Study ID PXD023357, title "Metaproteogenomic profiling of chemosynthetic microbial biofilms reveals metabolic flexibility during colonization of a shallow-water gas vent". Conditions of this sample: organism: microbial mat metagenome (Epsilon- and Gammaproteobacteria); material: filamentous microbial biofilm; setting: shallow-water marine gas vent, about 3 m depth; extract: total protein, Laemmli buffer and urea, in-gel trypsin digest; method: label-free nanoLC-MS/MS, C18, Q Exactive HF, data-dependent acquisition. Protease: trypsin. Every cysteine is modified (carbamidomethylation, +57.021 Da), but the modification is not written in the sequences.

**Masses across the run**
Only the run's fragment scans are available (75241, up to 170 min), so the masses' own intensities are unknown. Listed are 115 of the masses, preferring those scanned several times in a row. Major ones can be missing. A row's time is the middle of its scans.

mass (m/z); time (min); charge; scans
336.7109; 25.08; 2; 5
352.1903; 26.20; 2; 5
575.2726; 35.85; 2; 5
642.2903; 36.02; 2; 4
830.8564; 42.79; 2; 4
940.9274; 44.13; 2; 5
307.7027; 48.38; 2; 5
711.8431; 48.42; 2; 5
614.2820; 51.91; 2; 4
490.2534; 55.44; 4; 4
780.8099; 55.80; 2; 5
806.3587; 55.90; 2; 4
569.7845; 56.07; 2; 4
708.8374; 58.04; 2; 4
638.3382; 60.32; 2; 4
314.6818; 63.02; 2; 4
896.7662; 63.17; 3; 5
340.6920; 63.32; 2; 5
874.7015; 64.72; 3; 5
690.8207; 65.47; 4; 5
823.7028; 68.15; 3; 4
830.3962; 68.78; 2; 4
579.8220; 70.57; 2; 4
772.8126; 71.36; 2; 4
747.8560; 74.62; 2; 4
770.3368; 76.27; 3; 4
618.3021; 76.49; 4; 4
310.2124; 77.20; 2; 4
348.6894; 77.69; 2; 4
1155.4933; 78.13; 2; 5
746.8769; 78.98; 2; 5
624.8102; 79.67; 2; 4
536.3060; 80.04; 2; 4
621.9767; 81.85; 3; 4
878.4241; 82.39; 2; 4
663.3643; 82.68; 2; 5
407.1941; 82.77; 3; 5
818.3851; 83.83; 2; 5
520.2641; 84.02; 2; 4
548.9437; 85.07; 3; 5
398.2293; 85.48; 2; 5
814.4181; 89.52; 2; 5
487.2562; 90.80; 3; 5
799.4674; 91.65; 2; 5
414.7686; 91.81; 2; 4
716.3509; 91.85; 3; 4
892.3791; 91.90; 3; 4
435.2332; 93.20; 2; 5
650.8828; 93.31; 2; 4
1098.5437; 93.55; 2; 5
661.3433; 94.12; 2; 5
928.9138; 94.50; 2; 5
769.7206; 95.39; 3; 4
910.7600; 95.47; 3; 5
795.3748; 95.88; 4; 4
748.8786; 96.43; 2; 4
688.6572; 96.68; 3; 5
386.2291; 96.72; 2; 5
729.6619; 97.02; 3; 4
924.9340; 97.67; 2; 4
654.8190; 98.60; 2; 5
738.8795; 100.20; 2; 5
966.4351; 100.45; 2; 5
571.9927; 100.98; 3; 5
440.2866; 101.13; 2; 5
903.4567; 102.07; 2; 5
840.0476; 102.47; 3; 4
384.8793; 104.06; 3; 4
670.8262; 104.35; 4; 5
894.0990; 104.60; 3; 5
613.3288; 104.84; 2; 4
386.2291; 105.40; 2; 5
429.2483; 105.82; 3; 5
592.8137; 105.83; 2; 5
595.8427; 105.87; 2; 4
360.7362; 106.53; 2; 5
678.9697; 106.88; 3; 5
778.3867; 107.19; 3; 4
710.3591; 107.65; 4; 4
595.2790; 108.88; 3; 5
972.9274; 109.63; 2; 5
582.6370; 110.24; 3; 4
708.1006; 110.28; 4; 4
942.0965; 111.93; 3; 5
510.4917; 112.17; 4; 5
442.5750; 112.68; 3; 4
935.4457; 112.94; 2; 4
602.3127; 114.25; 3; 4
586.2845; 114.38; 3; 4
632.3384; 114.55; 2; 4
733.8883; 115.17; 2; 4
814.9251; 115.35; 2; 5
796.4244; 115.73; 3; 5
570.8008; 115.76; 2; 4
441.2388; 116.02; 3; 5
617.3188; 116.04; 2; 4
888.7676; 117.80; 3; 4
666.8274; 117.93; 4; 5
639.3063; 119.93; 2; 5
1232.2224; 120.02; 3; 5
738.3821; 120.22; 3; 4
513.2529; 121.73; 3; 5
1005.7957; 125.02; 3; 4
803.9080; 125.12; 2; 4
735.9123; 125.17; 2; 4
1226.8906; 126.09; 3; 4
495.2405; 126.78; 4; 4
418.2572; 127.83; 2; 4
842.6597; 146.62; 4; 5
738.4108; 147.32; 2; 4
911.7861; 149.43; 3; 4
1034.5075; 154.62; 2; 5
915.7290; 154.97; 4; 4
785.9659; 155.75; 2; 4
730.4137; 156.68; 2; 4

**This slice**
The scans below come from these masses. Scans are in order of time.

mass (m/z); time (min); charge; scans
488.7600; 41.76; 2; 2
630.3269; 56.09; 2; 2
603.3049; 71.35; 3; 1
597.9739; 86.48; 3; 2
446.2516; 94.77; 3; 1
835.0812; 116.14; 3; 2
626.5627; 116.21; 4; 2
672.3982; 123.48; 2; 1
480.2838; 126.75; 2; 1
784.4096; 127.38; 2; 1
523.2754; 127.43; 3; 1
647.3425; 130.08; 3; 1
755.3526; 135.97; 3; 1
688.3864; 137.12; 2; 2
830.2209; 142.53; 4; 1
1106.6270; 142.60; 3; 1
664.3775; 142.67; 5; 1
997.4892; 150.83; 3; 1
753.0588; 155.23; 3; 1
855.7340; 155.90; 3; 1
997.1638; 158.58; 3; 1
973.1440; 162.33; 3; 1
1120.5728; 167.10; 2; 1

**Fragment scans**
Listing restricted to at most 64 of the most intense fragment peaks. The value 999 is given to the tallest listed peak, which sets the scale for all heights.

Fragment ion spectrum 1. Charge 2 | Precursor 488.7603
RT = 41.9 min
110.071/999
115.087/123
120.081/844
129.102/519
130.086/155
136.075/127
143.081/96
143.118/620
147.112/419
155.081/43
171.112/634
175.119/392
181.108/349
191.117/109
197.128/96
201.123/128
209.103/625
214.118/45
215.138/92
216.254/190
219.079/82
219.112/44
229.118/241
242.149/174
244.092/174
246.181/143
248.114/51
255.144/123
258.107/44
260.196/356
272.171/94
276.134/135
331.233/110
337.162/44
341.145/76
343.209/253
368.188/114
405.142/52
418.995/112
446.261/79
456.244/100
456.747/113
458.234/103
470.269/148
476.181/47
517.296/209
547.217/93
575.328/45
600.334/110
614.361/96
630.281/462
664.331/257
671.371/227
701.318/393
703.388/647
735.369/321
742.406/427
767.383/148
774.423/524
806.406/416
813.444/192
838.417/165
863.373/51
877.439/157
Fragment ions: y1 +K (147.11) | y2 +L (260.20) | y3 +A (331.23) | y4 +D (446.26) | y5 +A (517.30) | y6 +M(ox) (664.33) | y7 +A (735.37) | y7^2 (368.19) | y8 +A (806.41) | y9 +A (877.44) | b2 +VA (171.11) | b3 +A (242.15) | y1-H2O (129.10) | y1-NH3 (130.09) | y6-CH4SO (600.33) | y7-CH4SO (671.37) | y8-CH4SO (742.41) | y9-CH4SO (813.44) | a2 (143.12) | internal-AAA (214.12) | internal-ADA (258.11) | internal-AM(ox)AD (405.14)
Suggested sequence: VAAAM(ox)ADALK [99%]

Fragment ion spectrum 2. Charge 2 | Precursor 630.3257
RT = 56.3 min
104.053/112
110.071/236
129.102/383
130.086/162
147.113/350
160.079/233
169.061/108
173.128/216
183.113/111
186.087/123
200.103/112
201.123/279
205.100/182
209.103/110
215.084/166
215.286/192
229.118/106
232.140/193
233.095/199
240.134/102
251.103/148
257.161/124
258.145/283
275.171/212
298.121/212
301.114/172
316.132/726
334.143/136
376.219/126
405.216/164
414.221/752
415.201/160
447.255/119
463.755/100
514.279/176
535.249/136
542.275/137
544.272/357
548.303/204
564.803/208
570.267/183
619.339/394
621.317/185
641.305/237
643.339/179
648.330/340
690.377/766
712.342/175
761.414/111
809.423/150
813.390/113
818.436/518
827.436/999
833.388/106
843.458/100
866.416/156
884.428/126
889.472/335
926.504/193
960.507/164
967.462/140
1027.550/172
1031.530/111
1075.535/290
Fragment ions: y1 +K (147.11) | y2 +Q (275.17) | y3 +T (376.22) | y4 +A (447.26) | y5 +T (548.30) | y6 +A (619.34) | y7 +A (690.38) | y8 +H (827.44) | y8^2 (414.22) | y9 +V (926.50) | y9^2 (463.76) | y10 +T (1027.55) | y10^2 (514.28) | y11^2 +T (564.80) | b2 +MT (233.10) | b3 +T (334.14) | b5 +VH (570.27) | b6 +A (641.31) | b7 +A (712.34) | b8 +T (813.39) | b9 +A (884.43) | y1-H2O (129.10) | y1-NH3 (130.09) | y2-H2O (257.16) | y2-NH3 (258.15) | y8-H2O (809.42) | y8-H2O^2 (405.22) | b2-H2O (215.08) | b3-H2O (316.13) | b4-H2O (415.20) | b9-H2O (866.42) | b10-H2O (967.46) | a2 (205.10) | a5 (542.28) | precursor-H2O^2 (621.32) | internal-TV-CO (173.13) | internal-TV-H2O (183.11) | internal-TV (201.12) | internal-HA (209.10) | M immonium (104.05) | H immonium (110.07)
Suggested sequence: MTTVHAATATQK [99%]

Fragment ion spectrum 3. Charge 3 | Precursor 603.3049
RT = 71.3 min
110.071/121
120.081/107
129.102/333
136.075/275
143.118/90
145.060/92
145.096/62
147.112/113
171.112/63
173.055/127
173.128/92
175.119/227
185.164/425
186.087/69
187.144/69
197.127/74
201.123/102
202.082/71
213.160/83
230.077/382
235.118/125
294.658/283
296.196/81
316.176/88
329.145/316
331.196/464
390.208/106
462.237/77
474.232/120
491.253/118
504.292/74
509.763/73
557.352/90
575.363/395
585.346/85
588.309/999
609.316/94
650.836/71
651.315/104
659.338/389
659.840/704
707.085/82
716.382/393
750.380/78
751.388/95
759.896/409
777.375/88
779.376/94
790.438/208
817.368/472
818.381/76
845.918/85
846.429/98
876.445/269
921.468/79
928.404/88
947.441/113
Fragment ions: y1 +R (175.12) | y4 +GTG (390.21) | y5 +T (491.25) | y6 +P (588.31) | y6^2 (294.66) | y9 +GGD (817.37) | b2 +VI (213.16) | b6 (750.38) | y5-NH3 (474.23) | y10-NH3 (928.40) | y16-H2O^2 (845.92) | b5-H2O (585.35) | b7-NH3 (846.43) | a2 (185.16) | internal-GGD (230.08) | F immonium (120.08)
Suggested sequence: VIKDFM(ox)IQGGDPTGTGR [90%]

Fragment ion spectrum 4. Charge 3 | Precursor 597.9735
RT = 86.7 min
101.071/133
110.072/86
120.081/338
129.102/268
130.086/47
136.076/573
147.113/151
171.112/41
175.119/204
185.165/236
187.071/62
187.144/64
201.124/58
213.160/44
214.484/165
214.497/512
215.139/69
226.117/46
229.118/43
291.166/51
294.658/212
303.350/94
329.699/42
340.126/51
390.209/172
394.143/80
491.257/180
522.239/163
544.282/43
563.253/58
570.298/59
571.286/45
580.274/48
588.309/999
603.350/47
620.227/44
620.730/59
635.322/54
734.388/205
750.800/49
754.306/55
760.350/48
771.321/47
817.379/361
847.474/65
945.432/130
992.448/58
Compared with scan 3, the neutral mass is about 15.99 Da lighter. Shared peaks include that scan's b2, y1, y4, y5, y6, y6^2 and y9. Moved by the same mass: that scan's b6 to 734.39.
Fragment ions: y1 +R (175.12) | y4 +GTG (390.21) | y5 +T (491.26) | y6 +P (588.31) | y6^2 (294.66) | y8 +GD (760.35) | y9 +G (817.38) | y10 +Q (945.43) | b2 +VI (213.16) | b5 +KDF (603.35) | b6 +M (734.39) | b7 +I (847.47) | y6-H2O (570.30) | y6-NH3 (571.29) | a2 (185.17) | internal-DFM (394.14) | internal-KDFM (522.24) | Q immonium (101.07) | F immonium (120.08)
Suggested sequence: VIKDFMIQGGDPTGTGR [99%]

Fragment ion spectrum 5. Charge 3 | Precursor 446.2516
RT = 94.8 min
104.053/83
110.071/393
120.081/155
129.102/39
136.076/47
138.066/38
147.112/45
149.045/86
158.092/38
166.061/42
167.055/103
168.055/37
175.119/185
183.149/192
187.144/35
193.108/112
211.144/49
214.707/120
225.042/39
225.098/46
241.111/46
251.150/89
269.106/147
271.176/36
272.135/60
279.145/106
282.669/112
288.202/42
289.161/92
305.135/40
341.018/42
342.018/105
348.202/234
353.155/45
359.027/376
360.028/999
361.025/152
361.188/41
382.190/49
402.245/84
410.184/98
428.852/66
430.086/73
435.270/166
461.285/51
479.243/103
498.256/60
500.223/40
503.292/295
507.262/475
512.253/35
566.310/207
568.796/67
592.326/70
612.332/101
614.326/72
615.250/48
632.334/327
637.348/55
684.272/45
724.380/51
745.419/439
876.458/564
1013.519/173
Fragment ions: y1 +R (175.12) | y2 +N (289.16) | y3 +I (402.25) | y4 +T (503.29) | y5 +E (632.33) | y6 +I (745.42) | y7 +M (876.46) | y8 +H (1013.52) | y8^2 (507.26) | y10^2 +PI (612.33) | b2 +IP (211.14) | b4 +IH (461.29) | b5 +M (592.33) | y1-NH3 (158.09) | y2-NH3 (272.14) | y5-H2O (614.33) | y8-H2O^2 (498.26) | a2 (183.15) | internal-HM-CO (241.11) | internal-IH (251.15) | internal-HM (269.11) | internal-PIH (348.20) | internal-IHM (382.19) | internal-PIHM (479.24) | M immonium (104.05) | H immonium (110.07)
Suggested sequence: IPIHMIETINR [99%]

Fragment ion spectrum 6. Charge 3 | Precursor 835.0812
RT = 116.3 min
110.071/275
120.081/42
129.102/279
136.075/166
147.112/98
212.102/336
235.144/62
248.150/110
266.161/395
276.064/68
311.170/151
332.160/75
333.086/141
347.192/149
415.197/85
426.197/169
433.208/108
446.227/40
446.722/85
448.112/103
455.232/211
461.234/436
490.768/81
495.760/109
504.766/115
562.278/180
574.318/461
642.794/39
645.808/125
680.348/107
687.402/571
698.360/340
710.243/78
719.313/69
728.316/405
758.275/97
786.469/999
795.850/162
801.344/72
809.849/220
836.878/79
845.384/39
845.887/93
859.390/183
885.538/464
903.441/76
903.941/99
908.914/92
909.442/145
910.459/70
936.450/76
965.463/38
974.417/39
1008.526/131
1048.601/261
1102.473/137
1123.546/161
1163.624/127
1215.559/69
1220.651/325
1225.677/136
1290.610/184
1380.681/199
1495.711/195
Fragment ions: y1 +K (147.11) | y3 +AE (347.19) | y4 +N (461.23) | y5 +I (574.32) | y6 +I (687.40) | y7 +V (786.47) | y8 +V (885.54) | y9 +Y (1048.60) | y10 +D (1163.62) | y11 +G (1220.65) | y12 +C (1380.68) | y13 +D (1495.71) | y16^2 +PNV (903.44) | b2 +HK (266.16) | b6 (698.36) | b8^2 +PN (455.23) | b9 +V (1008.53) | b9^2 (504.77) | b10 +D (1123.55) | b10^2 (562.28) | b13^2 +CGD (728.32) | b14^2 +Y (809.85) | b15^2 +V (859.39) | b16^2 +V (908.91) | b17^2 +I (965.46) | y1-H2O (129.10) | b2-H2O (248.15) | b6-H2O (680.35) | b8-H2O^2 (446.23) | b8-NH3^2 (446.72) | b9-H2O^2 (495.76) | b13-H2O^2 (719.31) | b14-NH3^2 (801.34) | internal-PN (212.10) | internal-DC (276.06) | internal-PNV (311.17) | internal-PSF (332.16) | internal-DCG (333.09) | internal-PNVD (426.20) | internal-PSFT (433.21) | internal-DCGD (448.11) | H immonium (110.07) | F immonium (120.08) | Y immonium (136.08) | y16^2 isotope (903.94)
Suggested sequence: HKPSFTPNVDCGDYVVIINAEK [99%]

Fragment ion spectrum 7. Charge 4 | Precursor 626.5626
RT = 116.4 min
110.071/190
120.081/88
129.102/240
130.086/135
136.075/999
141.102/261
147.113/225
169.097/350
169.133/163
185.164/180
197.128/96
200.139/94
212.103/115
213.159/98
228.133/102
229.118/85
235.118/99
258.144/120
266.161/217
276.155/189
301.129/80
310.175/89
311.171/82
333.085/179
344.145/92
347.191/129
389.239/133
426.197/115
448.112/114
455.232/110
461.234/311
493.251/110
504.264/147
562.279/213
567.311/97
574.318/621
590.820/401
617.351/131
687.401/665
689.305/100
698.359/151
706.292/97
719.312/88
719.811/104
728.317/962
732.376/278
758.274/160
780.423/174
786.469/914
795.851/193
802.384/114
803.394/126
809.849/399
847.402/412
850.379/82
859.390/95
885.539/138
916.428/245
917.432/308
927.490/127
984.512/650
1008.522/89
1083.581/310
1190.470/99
Same neutral mass as scan 6, at another charge and at about the same time. The peaks in common include scan 6's b15^2, y1, y3, y4, y5, y6, y7 and y8.
Fragment ions: y1 +K (147.11) | y2 +E (276.16) | y3 +A (347.19) | y4 +N (461.23) | y5 +I (574.32) | y6 +I (687.40) | y7 +V (786.47) | y8 +V (885.54) | b2 +HK (266.16) | b6 (698.36) | b8^2 +PN (455.23) | b9 +V (1008.52) | b10^2 +D (562.28) | b13^2 +CGD (728.32) | b14^2 +Y (809.85) | b15^2 +V (859.39) | y1-H2O (129.10) | y1-NH3 (130.09) | y2-H2O (258.14) | b13-H2O^2 (719.31) | b13-NH3^2 (719.81) | b15-H2O^2 (850.38) | internal-VI-CO (185.16) | internal-IN-CO (200.14) | internal-PN (212.10) | internal-VI (213.16) | internal-IN (228.13) | internal-PNV (311.17) | internal-DCG (333.09) | internal-PNVD (426.20) | internal-DCGD (448.11) | H immonium (110.07) | F immonium (120.08) | Y immonium (136.08)
Suggested sequence: HKPSFTPNVDCGDYVVIINAEK [99%]

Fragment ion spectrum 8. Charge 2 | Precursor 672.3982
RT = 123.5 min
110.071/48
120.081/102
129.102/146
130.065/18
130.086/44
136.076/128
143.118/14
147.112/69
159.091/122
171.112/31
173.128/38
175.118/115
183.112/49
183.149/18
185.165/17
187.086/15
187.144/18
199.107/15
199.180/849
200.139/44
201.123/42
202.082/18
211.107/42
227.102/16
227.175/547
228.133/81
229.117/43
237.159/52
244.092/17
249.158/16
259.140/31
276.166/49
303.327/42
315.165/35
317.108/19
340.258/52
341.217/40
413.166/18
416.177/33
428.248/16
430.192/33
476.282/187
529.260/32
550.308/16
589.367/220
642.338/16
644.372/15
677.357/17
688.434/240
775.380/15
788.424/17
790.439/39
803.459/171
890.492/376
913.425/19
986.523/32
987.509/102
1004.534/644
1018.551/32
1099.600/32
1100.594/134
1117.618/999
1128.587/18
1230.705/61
Fragment ions: y1 +R (175.12) | y2 +T (276.17) | y4 +SI (476.28) | y5 +I (589.37) | y6 +V (688.43) | y7 +D (803.46) | y8 +S (890.49) | y9 +N (1004.53) | y10 +L (1117.62) | y11 +I (1230.71) | b2 +II (227.18) | b3 +L (340.26) | y2-NH3 (259.14) | y9-H2O (986.52) | y9-NH3 (987.51) | y10-H2O (1099.60) | y10-NH3 (1100.59) | y10-H2O^2 (550.31) | a2 (199.18) | internal-IS-CO (173.13) | internal-IS-H2O (183.11) | internal-LN-CO (200.14) | internal-IS (201.12) | internal-NS (202.08) | internal-LN (228.13) | internal-LNS (315.17) | internal-NSD (317.11) | internal-ILN (341.22) | internal-NSDV (416.18) | internal-ILNS (428.25) | internal-LNSD (430.19)
Suggested sequence: IILNSDVISITR [99%]

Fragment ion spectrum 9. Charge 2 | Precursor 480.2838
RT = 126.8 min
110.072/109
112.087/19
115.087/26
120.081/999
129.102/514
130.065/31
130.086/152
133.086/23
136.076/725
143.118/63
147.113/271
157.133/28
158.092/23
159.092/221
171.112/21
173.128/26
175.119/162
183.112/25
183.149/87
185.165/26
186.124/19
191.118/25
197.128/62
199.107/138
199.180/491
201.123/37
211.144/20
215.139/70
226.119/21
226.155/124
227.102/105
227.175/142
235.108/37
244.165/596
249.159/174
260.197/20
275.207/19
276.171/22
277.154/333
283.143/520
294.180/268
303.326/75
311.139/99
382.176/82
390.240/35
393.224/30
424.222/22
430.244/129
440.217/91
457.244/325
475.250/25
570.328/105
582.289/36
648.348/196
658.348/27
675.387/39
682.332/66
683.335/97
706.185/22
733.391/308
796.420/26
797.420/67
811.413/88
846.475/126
Fragment ions: y1 +K (147.11) | y2 +F (294.18) | y3 +Y (457.24) | y4 +I (570.33) | y5 +Y (733.39) | y6 +L (846.48) | b2 +IL (227.18) | b3 +Y (390.24) | y1-H2O (129.10) | y1-NH3 (130.09) | y2-H2O (276.17) | y2-NH3 (277.15) | y3-NH3 (440.22) | a2 (199.18) | internal-YF-CO (283.14) | internal-YF (311.14) | internal-IYF (424.22) | F immonium (120.08) | Y immonium (136.08)
Suggested sequence: ILYIYFK [95%]

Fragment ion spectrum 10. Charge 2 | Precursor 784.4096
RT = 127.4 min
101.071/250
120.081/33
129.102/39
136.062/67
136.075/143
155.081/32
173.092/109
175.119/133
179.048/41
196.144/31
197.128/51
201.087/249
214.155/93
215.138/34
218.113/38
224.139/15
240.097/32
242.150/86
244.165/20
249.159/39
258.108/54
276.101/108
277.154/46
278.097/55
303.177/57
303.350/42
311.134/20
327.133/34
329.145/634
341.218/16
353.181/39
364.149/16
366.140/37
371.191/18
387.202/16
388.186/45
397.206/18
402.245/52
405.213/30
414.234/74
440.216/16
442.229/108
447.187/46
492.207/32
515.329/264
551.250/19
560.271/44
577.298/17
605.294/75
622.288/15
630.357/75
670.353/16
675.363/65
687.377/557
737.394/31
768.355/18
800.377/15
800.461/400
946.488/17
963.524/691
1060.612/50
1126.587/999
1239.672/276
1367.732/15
Fragment ions: y1 +R (175.12) | y2 +Q (303.18) | y3 +V (402.25) | y4 +L (515.33) | y5 +D (630.36) | y6 +G (687.38) | y7 +I (800.46) | y8 +Y (963.52) | y9 +Y (1126.59) | y10 +I (1239.67) | y11 +Q (1367.73) | b2 +AE (201.09) | b3 +Q (329.15) | b4 +I (442.23) | b5 +Y (605.29) | b6 +Y (768.36) | y6-NH3 (670.35) | y11-H2O^2 (675.36) | b3-H2O (311.13) | a2 (173.09) | a4 (414.23) | a5 (577.30) | internal-QI-CO (214.16) | internal-EQ-H2O (240.10) | internal-QI (242.15) | internal-IY-CO (249.16) | internal-EQ (258.11) | internal-IY (277.15) | internal-YY (327.13) | internal-LVQ (341.22) | internal-EQI-H2O (353.18) | internal-EQI (371.19) | internal-QIY (405.21) | internal-IYY (440.22) | Q immonium (101.07) | Y immonium (136.08)
Suggested sequence: AEQIYYIGDLVQR [99%]

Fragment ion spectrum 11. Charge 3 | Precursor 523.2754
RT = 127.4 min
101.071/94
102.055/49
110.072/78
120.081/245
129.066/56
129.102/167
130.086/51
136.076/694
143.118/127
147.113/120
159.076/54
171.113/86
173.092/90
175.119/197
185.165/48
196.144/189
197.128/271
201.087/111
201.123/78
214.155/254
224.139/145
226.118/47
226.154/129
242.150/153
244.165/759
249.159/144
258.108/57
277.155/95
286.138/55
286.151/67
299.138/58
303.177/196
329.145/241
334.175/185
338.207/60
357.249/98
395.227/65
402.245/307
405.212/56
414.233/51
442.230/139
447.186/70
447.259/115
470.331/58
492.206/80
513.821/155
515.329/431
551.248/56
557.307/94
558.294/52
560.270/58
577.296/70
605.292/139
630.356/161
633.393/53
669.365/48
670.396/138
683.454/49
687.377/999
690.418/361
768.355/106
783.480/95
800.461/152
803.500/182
Same neutral mass as scan 10, in a different charge state and at about the same time. Recurring here: scan 10's b6, y1, y2, y3, y4, y5, y6 and y7.
Fragment ions: y1 +R (175.12) | y2 +Q (303.18) | y3 +V (402.25) | y4 +L (515.33) | y5 +D (630.36) | y6 +G (687.38) | y7 +I (800.46) | b2 +AE (201.09) | b3 +Q (329.15) | b4 +I (442.23) | b5 +Y (605.29) | b6 +Y (768.36) | y2-NH3 (286.15) | y6-H2O (669.37) | a2 (173.09) | a4 (414.23) | a5 (577.30) | internal-IG-CO (143.12) | internal-IG (171.11) | internal-QI-CO (214.16) | internal-QI (242.15) | internal-IY-CO (249.16) | internal-EQ (258.11) | internal-IY (277.16) | internal-IGD (286.14) | internal-YIG (334.18) | internal-QIY (405.21) | Q immonium (101.07) | E immonium (102.06) | Y immonium (136.08)
Suggested sequence: AEQIYYIGDLVQR [99%]

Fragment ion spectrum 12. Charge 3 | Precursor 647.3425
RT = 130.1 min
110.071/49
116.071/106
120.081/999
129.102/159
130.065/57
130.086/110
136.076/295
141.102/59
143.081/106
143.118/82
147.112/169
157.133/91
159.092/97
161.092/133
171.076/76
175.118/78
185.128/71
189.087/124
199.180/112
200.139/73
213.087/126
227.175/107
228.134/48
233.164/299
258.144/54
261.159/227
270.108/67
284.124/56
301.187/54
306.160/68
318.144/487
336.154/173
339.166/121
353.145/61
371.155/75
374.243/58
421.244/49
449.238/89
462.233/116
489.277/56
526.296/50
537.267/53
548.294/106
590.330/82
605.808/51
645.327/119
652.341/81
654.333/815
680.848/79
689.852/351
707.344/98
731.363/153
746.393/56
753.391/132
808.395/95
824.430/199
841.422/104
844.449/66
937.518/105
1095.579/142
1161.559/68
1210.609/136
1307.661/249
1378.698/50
Fragment ions: y1 +K (147.11) | y3 +WE (462.23) | y4 +K (590.33) | y5 +Y (753.39) | y6 +A (824.43) | y7 +L (937.52) | y9 +GT (1095.58) | y9^2 (548.29) | y10 +D (1210.61) | y10^2 (605.81) | y11 +P (1307.66) | y11^2 (654.33) | y12 +A (1378.70) | y12^2 (689.85) | y13^2 +I (746.39) | b2 +ST (189.09) | b3 +F (336.15) | b4 +L (449.24) | y1-H2O (129.10) | y1-NH3 (130.09) | y2-H2O (258.14) | y11-H2O^2 (645.33) | y12-H2O^2 (680.85) | b2-H2O (171.08) | b3-H2O (318.14) | a2 (161.09) | a4 (421.24) | internal-IA-CO (157.13) | internal-IA (185.13) | internal-LI-CO (199.18) | internal-PD (213.09) | internal-LI (227.18) | internal-FL-CO (233.16) | internal-FL (261.16) | internal-PDG (270.11) | internal-APD (284.12) | internal-PDGT (371.16) | internal-FLI (374.24) | F immonium (120.08) | Y immonium (136.08) | W immonium (159.09)
Suggested sequence: STFLIAPDGTLAYKWEK [99%]

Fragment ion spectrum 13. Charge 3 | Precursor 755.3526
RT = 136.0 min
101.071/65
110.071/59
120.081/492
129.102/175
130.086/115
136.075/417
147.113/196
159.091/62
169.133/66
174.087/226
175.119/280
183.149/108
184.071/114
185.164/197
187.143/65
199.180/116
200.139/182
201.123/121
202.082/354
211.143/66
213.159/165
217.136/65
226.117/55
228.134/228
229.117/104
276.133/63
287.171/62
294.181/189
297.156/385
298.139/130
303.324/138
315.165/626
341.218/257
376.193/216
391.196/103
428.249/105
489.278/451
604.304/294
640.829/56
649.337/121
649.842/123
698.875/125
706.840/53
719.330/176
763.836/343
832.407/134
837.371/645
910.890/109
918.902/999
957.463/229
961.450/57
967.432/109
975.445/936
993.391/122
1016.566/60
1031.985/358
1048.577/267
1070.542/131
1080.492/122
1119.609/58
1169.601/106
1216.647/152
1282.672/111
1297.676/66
Fragment ions: y1 +R (175.12) | y3 +SN (376.19) | y4 +I (489.28) | y5 +D (604.30) | y6 +D (719.33) | y7 +L (832.41) | y8 +E (961.45) | y14^2 (763.84) | y15^2 +F (837.37) | y16^2 +Y (918.90) | y17^2 +I (975.45) | y18^2 +I (1031.99) | b2 +NS (202.08) | b3 +I (315.17) | b4 +I (428.25) | b2-H2O (184.07) | b3-H2O (297.16) | b3-NH3 (298.14) | a2 (174.09) | a3 (287.17) | internal-SI (201.12) | internal-LD (229.12) | internal-FGA (276.13) | Q immonium (101.07) | F immonium (120.08) | Y immonium (136.08)
Suggested sequence: NSIIYFGASAQEELDDISNR, carrying a sodium ion in place of a proton (+21.982 Da) at an undetermined site [90%]

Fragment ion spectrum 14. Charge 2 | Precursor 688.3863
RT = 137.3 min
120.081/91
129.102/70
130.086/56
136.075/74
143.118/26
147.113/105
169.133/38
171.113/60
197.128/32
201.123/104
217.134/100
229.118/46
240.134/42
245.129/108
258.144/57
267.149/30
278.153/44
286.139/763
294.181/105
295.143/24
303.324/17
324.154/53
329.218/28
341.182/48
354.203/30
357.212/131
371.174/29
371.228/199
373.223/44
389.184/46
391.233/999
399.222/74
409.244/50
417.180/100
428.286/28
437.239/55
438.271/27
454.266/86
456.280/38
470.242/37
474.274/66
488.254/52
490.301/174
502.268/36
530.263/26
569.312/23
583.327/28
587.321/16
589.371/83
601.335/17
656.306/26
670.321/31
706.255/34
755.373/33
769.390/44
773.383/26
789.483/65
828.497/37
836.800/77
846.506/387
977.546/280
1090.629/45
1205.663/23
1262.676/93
Fragment ions: y1 +K (147.11) | y2 +F (294.18) | y3 +P (391.23) | y4 +V (490.30) | y5 +V (589.37) | y7 +TV (789.48) | y8 +G (846.51) | y9 +M (977.55) | y10 +L (1090.63) | y11 +D (1205.66) | y12 +G (1262.68) | b2 +IG (171.11) | b3 +D (286.14) | b4 +L (399.22) | b5 +M (530.26) | y1-H2O (129.10) | y1-NH3 (130.09) | y3-H2O (373.22) | y8-H2O (828.50) | b7-H2O (670.32) | b8-H2O (769.39) | a2 (143.12) | a3 (258.14) | a4 (371.23) | a5 (502.27) | internal-VP-CO (169.13) | internal-VP (197.13) | internal-TV (201.12) | internal-DL (229.12) | internal-LM (245.13) | internal-GTVV (357.21) | internal-MGTV (389.18) | internal-GDLM (417.18) | F immonium (120.08)
Suggested sequence: IGDLMGTVVVPFK [99%]

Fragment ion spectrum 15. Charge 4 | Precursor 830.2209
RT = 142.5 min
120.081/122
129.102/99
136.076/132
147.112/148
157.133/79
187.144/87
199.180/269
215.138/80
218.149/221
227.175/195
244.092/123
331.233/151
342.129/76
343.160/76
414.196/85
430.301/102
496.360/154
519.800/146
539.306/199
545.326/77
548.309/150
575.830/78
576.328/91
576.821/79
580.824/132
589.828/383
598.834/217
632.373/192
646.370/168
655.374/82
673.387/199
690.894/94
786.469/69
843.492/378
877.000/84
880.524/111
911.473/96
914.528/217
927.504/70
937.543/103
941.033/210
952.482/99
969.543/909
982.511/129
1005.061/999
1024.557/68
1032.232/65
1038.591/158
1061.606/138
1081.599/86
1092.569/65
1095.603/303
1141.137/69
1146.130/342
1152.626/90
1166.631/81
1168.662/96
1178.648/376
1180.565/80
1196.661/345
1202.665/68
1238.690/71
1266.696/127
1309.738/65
Fragment ions: y1 +K (147.11) | y2 +A (218.15) | y3 +I (331.23) | y4 +V (430.30) | y5 +D (545.33) | y6 +Q (673.39) | y7 +I (786.47) | y8 +G (843.49) | y9 +A (914.53) | y16^2 (877.00) | y18^2 +GA (941.03) | y19^2 +G (969.54) | y20^2 +A (1005.06) | y21^2 +I (1061.61) | b2 +II (227.18) | b4 +LR (496.36) | b8 (880.52) | b9 +G (937.54) | b10 +T (1038.59) | b10^2 (519.80) | b11 +G (1095.60) | b11^2 (548.31) | b12 +T (1196.66) | b12^2 (598.83) | b13 +I (1309.74) | b13^2 (655.37) | b14^2 +A (690.89) | b22^2 (1081.60) | b23^2 +E (1146.13) | b24^2 +L (1202.67) | b26^2 +AG (1266.70) | y1-H2O (129.10) | b11-H2O^2 (539.31) | b12-H2O (1178.65) | b12-H2O^2 (589.83) | b13-H2O^2 (646.37) | a2 (199.18) | a12 (1168.66) | internal-TI-CO (187.14) | internal-TI (215.14) | internal-QD (244.09) | internal-QDV (343.16) | internal-GIQD (414.20)
Suggested sequence: IILRPASEGTGTIAGGAMRPVLELAGIQDVIAK [99%]

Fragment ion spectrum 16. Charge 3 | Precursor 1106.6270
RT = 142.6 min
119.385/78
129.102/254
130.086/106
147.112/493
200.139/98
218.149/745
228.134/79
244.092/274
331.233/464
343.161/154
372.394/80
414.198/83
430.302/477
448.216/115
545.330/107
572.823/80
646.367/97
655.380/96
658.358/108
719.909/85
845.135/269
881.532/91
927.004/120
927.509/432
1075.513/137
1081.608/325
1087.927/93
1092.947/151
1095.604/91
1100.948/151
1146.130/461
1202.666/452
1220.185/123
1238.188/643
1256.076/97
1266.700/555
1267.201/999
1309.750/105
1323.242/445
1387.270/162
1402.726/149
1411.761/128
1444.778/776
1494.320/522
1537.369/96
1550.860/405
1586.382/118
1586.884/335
The same neutral mass as scan 15, in a different charge state and at about the same time. Shared peaks include scan 15's b23^2, b24^2, b26^2, y1, y2, y3, y4 and y5.
Fragment ions: y1 +K (147.11) | y2 +A (218.15) | y3 +I (331.23) | y4 +V (430.30) | y5 +D (545.33) | y29^2 (1411.76) | b11 (1095.60) | b13 +TI (1309.75) | b13^2 (655.38) | b19^2 (927.00) | b22^2 +PVL (1081.61) | b23^2 +E (1146.13) | b24^2 +L (1202.67) | b25^2 +A (1238.19) | b26^2 +G (1266.70) | b27^2 +I (1323.24) | b28^2 +Q (1387.27) | b29^2 +D (1444.78) | b30^2 +V (1494.32) | b31^2 +I (1550.86) | b32^2 +A (1586.38) | y1-H2O (129.10) | y1-NH3 (130.09) | y2-H2O (200.14) | b13-H2O^2 (646.37) | precursor-NH3^3 (1100.95) | internal-QD (244.09) | internal-QDV (343.16) | internal-GIQD (414.20) | b26^2 isotope (1267.20) | b32^2 isotope (1586.88)
Suggested sequence: IILRPASEGTGTIAGGAMRPVLELAGIQDVIAK [90%]

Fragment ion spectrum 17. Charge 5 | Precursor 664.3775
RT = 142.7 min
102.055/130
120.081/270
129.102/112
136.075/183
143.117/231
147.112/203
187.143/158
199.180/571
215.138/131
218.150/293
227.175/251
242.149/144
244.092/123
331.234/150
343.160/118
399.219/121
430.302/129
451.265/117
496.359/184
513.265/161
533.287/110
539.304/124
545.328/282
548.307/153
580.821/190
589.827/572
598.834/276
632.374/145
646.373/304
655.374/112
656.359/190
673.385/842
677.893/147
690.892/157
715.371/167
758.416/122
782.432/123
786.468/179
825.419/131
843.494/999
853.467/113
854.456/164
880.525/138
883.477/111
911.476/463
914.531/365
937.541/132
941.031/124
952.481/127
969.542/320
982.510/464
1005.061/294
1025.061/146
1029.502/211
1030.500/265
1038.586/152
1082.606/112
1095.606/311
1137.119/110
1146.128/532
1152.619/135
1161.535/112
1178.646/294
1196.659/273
Same neutral mass as scan 15, in a different charge state and at about the same time. The peaks in common include that scan's y5, y6, y7, y8, y9, y18^2, y19^2 and y20^2.
Fragment ions: y1 +K (147.11) | y2 +A (218.15) | y3 +I (331.23) | y4 +V (430.30) | y5 +D (545.33) | y6 +Q (673.39) | y7 +I (786.47) | y8 +G (843.49) | y9 +A (914.53) | y18^2 (941.03) | y19^2 +G (969.54) | y20^2 +A (1005.06) | b2 +II (227.18) | b4 +LR (496.36) | b8 (880.53) | b9 +G (937.54) | b10 +T (1038.59) | b11 +G (1095.61) | b11^2 (548.31) | b12 +T (1196.66) | b12^2 (598.83) | b13^2 +I (655.37) | b14^2 +A (690.89) | b21^2 (1025.06) | b23^2 +LE (1146.13) | y1-H2O (129.10) | y6-NH3 (656.36) | b11-H2O^2 (539.30) | b12-H2O (1178.65) | b12-H2O^2 (589.83) | b13-H2O^2 (646.37) | b23-H2O^2 (1137.12) | a2 (199.18) | internal-TI-CO (187.14) | internal-TI (215.14) | internal-IQ (242.15) | internal-QD (244.09) | internal-QDV (343.16) | E immonium (102.06)
Suggested sequence: IILRPASEGTGTIAGGAMRPVLELAGIQDVIAK [99%]

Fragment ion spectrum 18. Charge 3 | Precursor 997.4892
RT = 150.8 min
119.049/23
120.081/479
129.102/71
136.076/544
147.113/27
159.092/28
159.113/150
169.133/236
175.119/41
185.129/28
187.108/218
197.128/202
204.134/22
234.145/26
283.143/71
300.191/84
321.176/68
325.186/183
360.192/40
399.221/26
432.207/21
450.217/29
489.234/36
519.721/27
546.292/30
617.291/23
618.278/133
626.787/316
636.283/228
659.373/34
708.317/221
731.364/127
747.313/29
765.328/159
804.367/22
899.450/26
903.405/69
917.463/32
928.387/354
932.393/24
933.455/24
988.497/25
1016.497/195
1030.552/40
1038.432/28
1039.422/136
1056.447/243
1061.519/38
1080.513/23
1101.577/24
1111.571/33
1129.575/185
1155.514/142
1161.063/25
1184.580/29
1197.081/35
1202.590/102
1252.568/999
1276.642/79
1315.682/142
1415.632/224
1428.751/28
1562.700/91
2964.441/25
Fragment ions: y1 +K (147.11) | y2 +S (234.15) | y3 +S (321.18) | y4 +E (450.22) | y6 +GE (636.28) | y7 +E (765.33) | y8 +Y (928.39) | y9 +Q (1056.45) | y10 +V (1155.51) | y11 +P (1252.57) | y11^2 (626.79) | y12 +Y (1415.63) | y12^2 (708.32) | y13 +F (1562.70) | b2 +SV (187.11) | b3 +L (300.19) | b6 +PVY (659.37) | b8 +EE (917.46) | b9 +L (1030.55) | b11 +N(deam)G (1202.59) | b12 +L (1315.68) | b13 +L (1428.75) | y1-H2O (129.10) | y4-H2O (432.21) | y6-H2O (618.28) | y7-H2O (747.31) | y9-H2O (1038.43) | y9-NH3 (1039.42) | y9-H2O^2 (519.72) | b8-H2O (899.45) | b11-H2O (1184.58) | a2 (159.11) | internal-PV-CO (169.13) | internal-PV (197.13) | internal-PVQ (325.19) | internal-PVY (360.19) | internal-LN(deam)GL (399.22) | internal-PVYE (489.23) | internal-PVQYE (617.29) | internal-PVYEEL (731.36) | F immonium (120.08) | Y immonium (136.08)
Suggested sequence: SVLPVYEELN(deam)GLLFYPVQYEGEESSK [95%]

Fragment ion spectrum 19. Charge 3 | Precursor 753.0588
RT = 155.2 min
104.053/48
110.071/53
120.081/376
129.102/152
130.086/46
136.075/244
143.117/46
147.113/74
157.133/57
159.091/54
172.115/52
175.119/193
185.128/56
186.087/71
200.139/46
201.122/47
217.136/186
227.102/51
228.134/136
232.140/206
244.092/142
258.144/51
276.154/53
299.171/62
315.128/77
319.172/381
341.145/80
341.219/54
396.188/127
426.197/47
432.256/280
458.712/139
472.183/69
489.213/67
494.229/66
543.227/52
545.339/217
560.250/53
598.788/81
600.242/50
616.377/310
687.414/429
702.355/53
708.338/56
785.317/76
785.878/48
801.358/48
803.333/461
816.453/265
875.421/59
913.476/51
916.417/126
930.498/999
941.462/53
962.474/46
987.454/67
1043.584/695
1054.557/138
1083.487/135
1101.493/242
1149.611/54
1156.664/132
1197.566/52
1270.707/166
Fragment ions: y1 +R (175.12) | y2 +G (232.14) | y3 +S (319.17) | y4 +L (432.26) | y5 +L (545.34) | y6 +A (616.38) | y7 +A (687.41) | y8 +E (816.45) | y9 +N (930.50) | y10 +I (1043.58) | y11 +I (1156.66) | y12 +N (1270.71) | b5 (489.21) | b6 +A (560.25) | b9 +GAD (803.33) | b10 +L (916.42) | b11 +A (987.45) | b12 +N (1101.49) | y9-NH3 (913.48) | b4-NH3 (341.15) | b5-NH3 (472.18) | b6-NH3 (543.23) | b7-NH3 (600.24) | b9-H2O (785.32) | b12-H2O (1083.49) | internal-LA-CO (157.13) | internal-LA (185.13) | internal-AN (186.09) | internal-NI-CO (200.14) | internal-LS (201.12) | internal-NI (228.13) | internal-NE (244.09) | internal-LSG (258.14) | internal-LAN (299.17) | internal-NEA (315.13) | internal-NII (341.22) | M immonium (104.05)
Suggested sequence: QTAGMAGADLANIINEAALLSGR [99%]

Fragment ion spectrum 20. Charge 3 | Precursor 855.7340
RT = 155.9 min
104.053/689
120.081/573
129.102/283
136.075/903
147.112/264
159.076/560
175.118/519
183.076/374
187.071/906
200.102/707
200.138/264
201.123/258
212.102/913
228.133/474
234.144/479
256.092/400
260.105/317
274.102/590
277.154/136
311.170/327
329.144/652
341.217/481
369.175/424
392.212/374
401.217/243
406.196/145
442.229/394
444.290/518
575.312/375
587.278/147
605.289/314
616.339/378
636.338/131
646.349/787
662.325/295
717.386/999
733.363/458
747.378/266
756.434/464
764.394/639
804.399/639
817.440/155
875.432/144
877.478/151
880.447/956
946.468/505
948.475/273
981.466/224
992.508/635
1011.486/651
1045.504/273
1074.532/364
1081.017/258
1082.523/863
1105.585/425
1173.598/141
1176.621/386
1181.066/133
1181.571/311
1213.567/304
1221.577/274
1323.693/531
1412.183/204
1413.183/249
Fragment ions: y1 +K (147.11) | y2 +S (234.14) | y5 +NNI (575.31) | y6 +A (646.35) | y7 +A (717.39) | y8 +Y (880.45) | y9 +M (1011.49) | y10 +A (1082.52) | y11 +M (1213.57) | b2 +AQ (200.10) | b3 +E (329.14) | b4 +I (442.23) | b5 +Y (605.29) | b7 +IV (817.44) | b8 +M (948.48) | b11 +SGE (1221.58) | y1-H2O (129.10) | b2-NH3 (183.08) | b5-H2O (587.28) | b10-H2O (1074.53) | internal-SGE-H2O (256.09) | internal-SGE (274.10) | internal-EIY (406.20) | M immonium (104.05) | Y immonium (136.08)
Suggested sequence: AQEIYIVMSGEMMAMYAANNISK [99%]

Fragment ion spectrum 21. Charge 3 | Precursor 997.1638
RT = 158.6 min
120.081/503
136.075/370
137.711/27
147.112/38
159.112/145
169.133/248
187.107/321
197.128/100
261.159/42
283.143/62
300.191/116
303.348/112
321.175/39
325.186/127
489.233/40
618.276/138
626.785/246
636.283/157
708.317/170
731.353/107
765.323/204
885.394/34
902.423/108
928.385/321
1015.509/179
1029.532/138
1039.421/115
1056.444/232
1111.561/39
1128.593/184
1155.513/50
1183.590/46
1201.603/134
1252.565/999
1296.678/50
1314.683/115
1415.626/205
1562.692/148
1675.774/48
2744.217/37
Against scan 18, this peptide measures about 0.98 Da lighter. Recurring here: scan 18's y8, y9, y10, y11, y11^2, y12, y12^2 and y13. Shifted by that mass: scan 18's b11 to 1201.60, b12 to 1314.68.
Fragment ions: y1 +K (147.11) | y3 +SS (321.18) | y6 +GEE (636.28) | y7 +E (765.32) | y8 +Y (928.39) | y9 +Q (1056.44) | y10 +V (1155.51) | y11 +P (1252.57) | y11^2 (626.79) | y12 +Y (1415.63) | y12^2 (708.32) | y13 +F (1562.69) | y14 +L (1675.77) | b2 +SV (187.11) | b3 +L (300.19) | b11 (1201.60) | b12 +L (1314.68) | y6-H2O (618.28) | y9-NH3 (1039.42) | b11-H2O (1183.59) | b12-H2O (1296.68) | a2 (159.11) | internal-PV-CO (169.13) | internal-PV (197.13) | internal-LF (261.16) | internal-PVQ (325.19) | internal-PVYE (489.23) | internal-PVYEEL (731.35) | F immonium (120.08) | Y immonium (136.08)
Suggested sequence: SVLPVYEELNGLLFYPVQYEGEESSK [99%]

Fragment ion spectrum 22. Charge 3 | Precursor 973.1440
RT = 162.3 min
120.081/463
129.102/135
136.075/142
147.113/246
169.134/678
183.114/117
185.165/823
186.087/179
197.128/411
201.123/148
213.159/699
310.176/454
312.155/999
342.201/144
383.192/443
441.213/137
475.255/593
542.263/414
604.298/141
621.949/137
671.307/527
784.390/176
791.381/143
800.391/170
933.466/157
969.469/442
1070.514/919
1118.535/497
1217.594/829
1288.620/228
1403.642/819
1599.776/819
Fragment ions: y1 +K (147.11) | y2 +Y (310.18) | y3 +M (441.21) | y4 +T (542.26) | y5 +E (671.31) | y6 +L (784.39) | y8 +NA (969.47) | y9 +T (1070.51) | y11 +AF (1288.62) | y12 +D (1403.64) | y14 +PV (1599.78) | y14^2 (800.39) | b2 +IV (213.16) | b4 +FD (475.26) | b8 (933.47) | b10 +GQ (1118.54) | b11 +V (1217.59) | y1-H2O (129.10) | y14-H2O^2 (791.38) | a2 (185.17) | internal-PV-CO (169.13) | internal-VT-H2O (183.11) | internal-GQ (186.09) | internal-PV (197.13) | internal-VT (201.12) | internal-PVD (312.16) | internal-PVDA (383.19) | F immonium (120.08) | Y immonium (136.08)
Suggested sequence: IVFDIETDGQVTPVDAFTNALETMYK [99%]

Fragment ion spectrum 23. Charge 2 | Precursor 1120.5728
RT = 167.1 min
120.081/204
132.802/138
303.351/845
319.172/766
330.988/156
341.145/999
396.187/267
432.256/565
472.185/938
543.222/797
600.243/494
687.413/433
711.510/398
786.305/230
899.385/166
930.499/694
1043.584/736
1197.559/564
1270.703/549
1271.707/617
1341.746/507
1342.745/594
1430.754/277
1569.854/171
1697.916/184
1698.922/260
Relative to scan 19, this peptide measures about 17.02 Da lighter. Shared peaks include that scan's y3, y4, y7, y9, y10 and y12. Moved by the same mass: scan 19's b5 to 472.19, b6 to 543.22, b9 to 786.31, b10 to 899.39.
Fragment ions: y3 +SGR (319.17) | y4 +L (432.26) | y7 +AAL (687.41) | y9 +NE (930.50) | y10 +I (1043.58) | y12 +NI (1270.70) | y13 +A (1341.75) | y15 +DL (1569.85) | y17 +GA (1697.92) | b4 (341.15) | b5 +M (472.19) | b6 +A (543.22) | b7 +G (600.24) | b9 +AD (786.31) | b10 +L (899.39) | b13 +ANI (1197.56) | y12 isotope (1271.71) | y13 isotope (1342.75) | y17 isotope (1698.92)
Suggested sequence: (pyro)-QTAGMAGADLANIINEAALLSGR [99%]

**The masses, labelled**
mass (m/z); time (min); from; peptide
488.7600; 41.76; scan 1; VAAAM(ox)ADALK
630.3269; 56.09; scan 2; MTTVHAATATQK
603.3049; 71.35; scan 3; VIKDFM(ox)IQGGDPTGTGR
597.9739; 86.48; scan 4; VIKDFMIQGGDPTGTGR
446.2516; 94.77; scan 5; IPIHMIETINR
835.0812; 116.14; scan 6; HKPSFTPNVDCGDYVVIINAEK
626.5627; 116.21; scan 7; HKPSFTPNVDCGDYVVIINAEK
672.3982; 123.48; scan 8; IILNSDVISITR
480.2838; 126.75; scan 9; ILYIYFK
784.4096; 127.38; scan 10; AEQIYYIGDLVQR
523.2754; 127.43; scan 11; AEQIYYIGDLVQR
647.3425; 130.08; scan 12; STFLIAPDGTLAYKWEK
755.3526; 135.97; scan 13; NSIIYFGASAQEELDDISNR and a sodium ion in place of a proton (+21.982 Da), position not fixed by the fragments
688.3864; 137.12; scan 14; IGDLMGTVVVPFK
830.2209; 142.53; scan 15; IILRPASEGTGTIAGGAMRPVLELAGIQDVIAK
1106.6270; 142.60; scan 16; IILRPASEGTGTIAGGAMRPVLELAGIQDVIAK
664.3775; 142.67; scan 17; IILRPASEGTGTIAGGAMRPVLELAGIQDVIAK
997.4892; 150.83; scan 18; SVLPVYEELN(deam)GLLFYPVQYEGEESSK
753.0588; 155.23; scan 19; QTAGMAGADLANIINEAALLSGR
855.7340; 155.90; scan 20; AQEIYIVMSGEMMAMYAANNISK
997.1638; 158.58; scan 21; SVLPVYEELNGLLFYPVQYEGEESSK
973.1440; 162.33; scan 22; IVFDIETDGQVTPVDAFTNALETMYK
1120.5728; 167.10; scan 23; (pyro)-QTAGMAGADLANIINEAALLSGR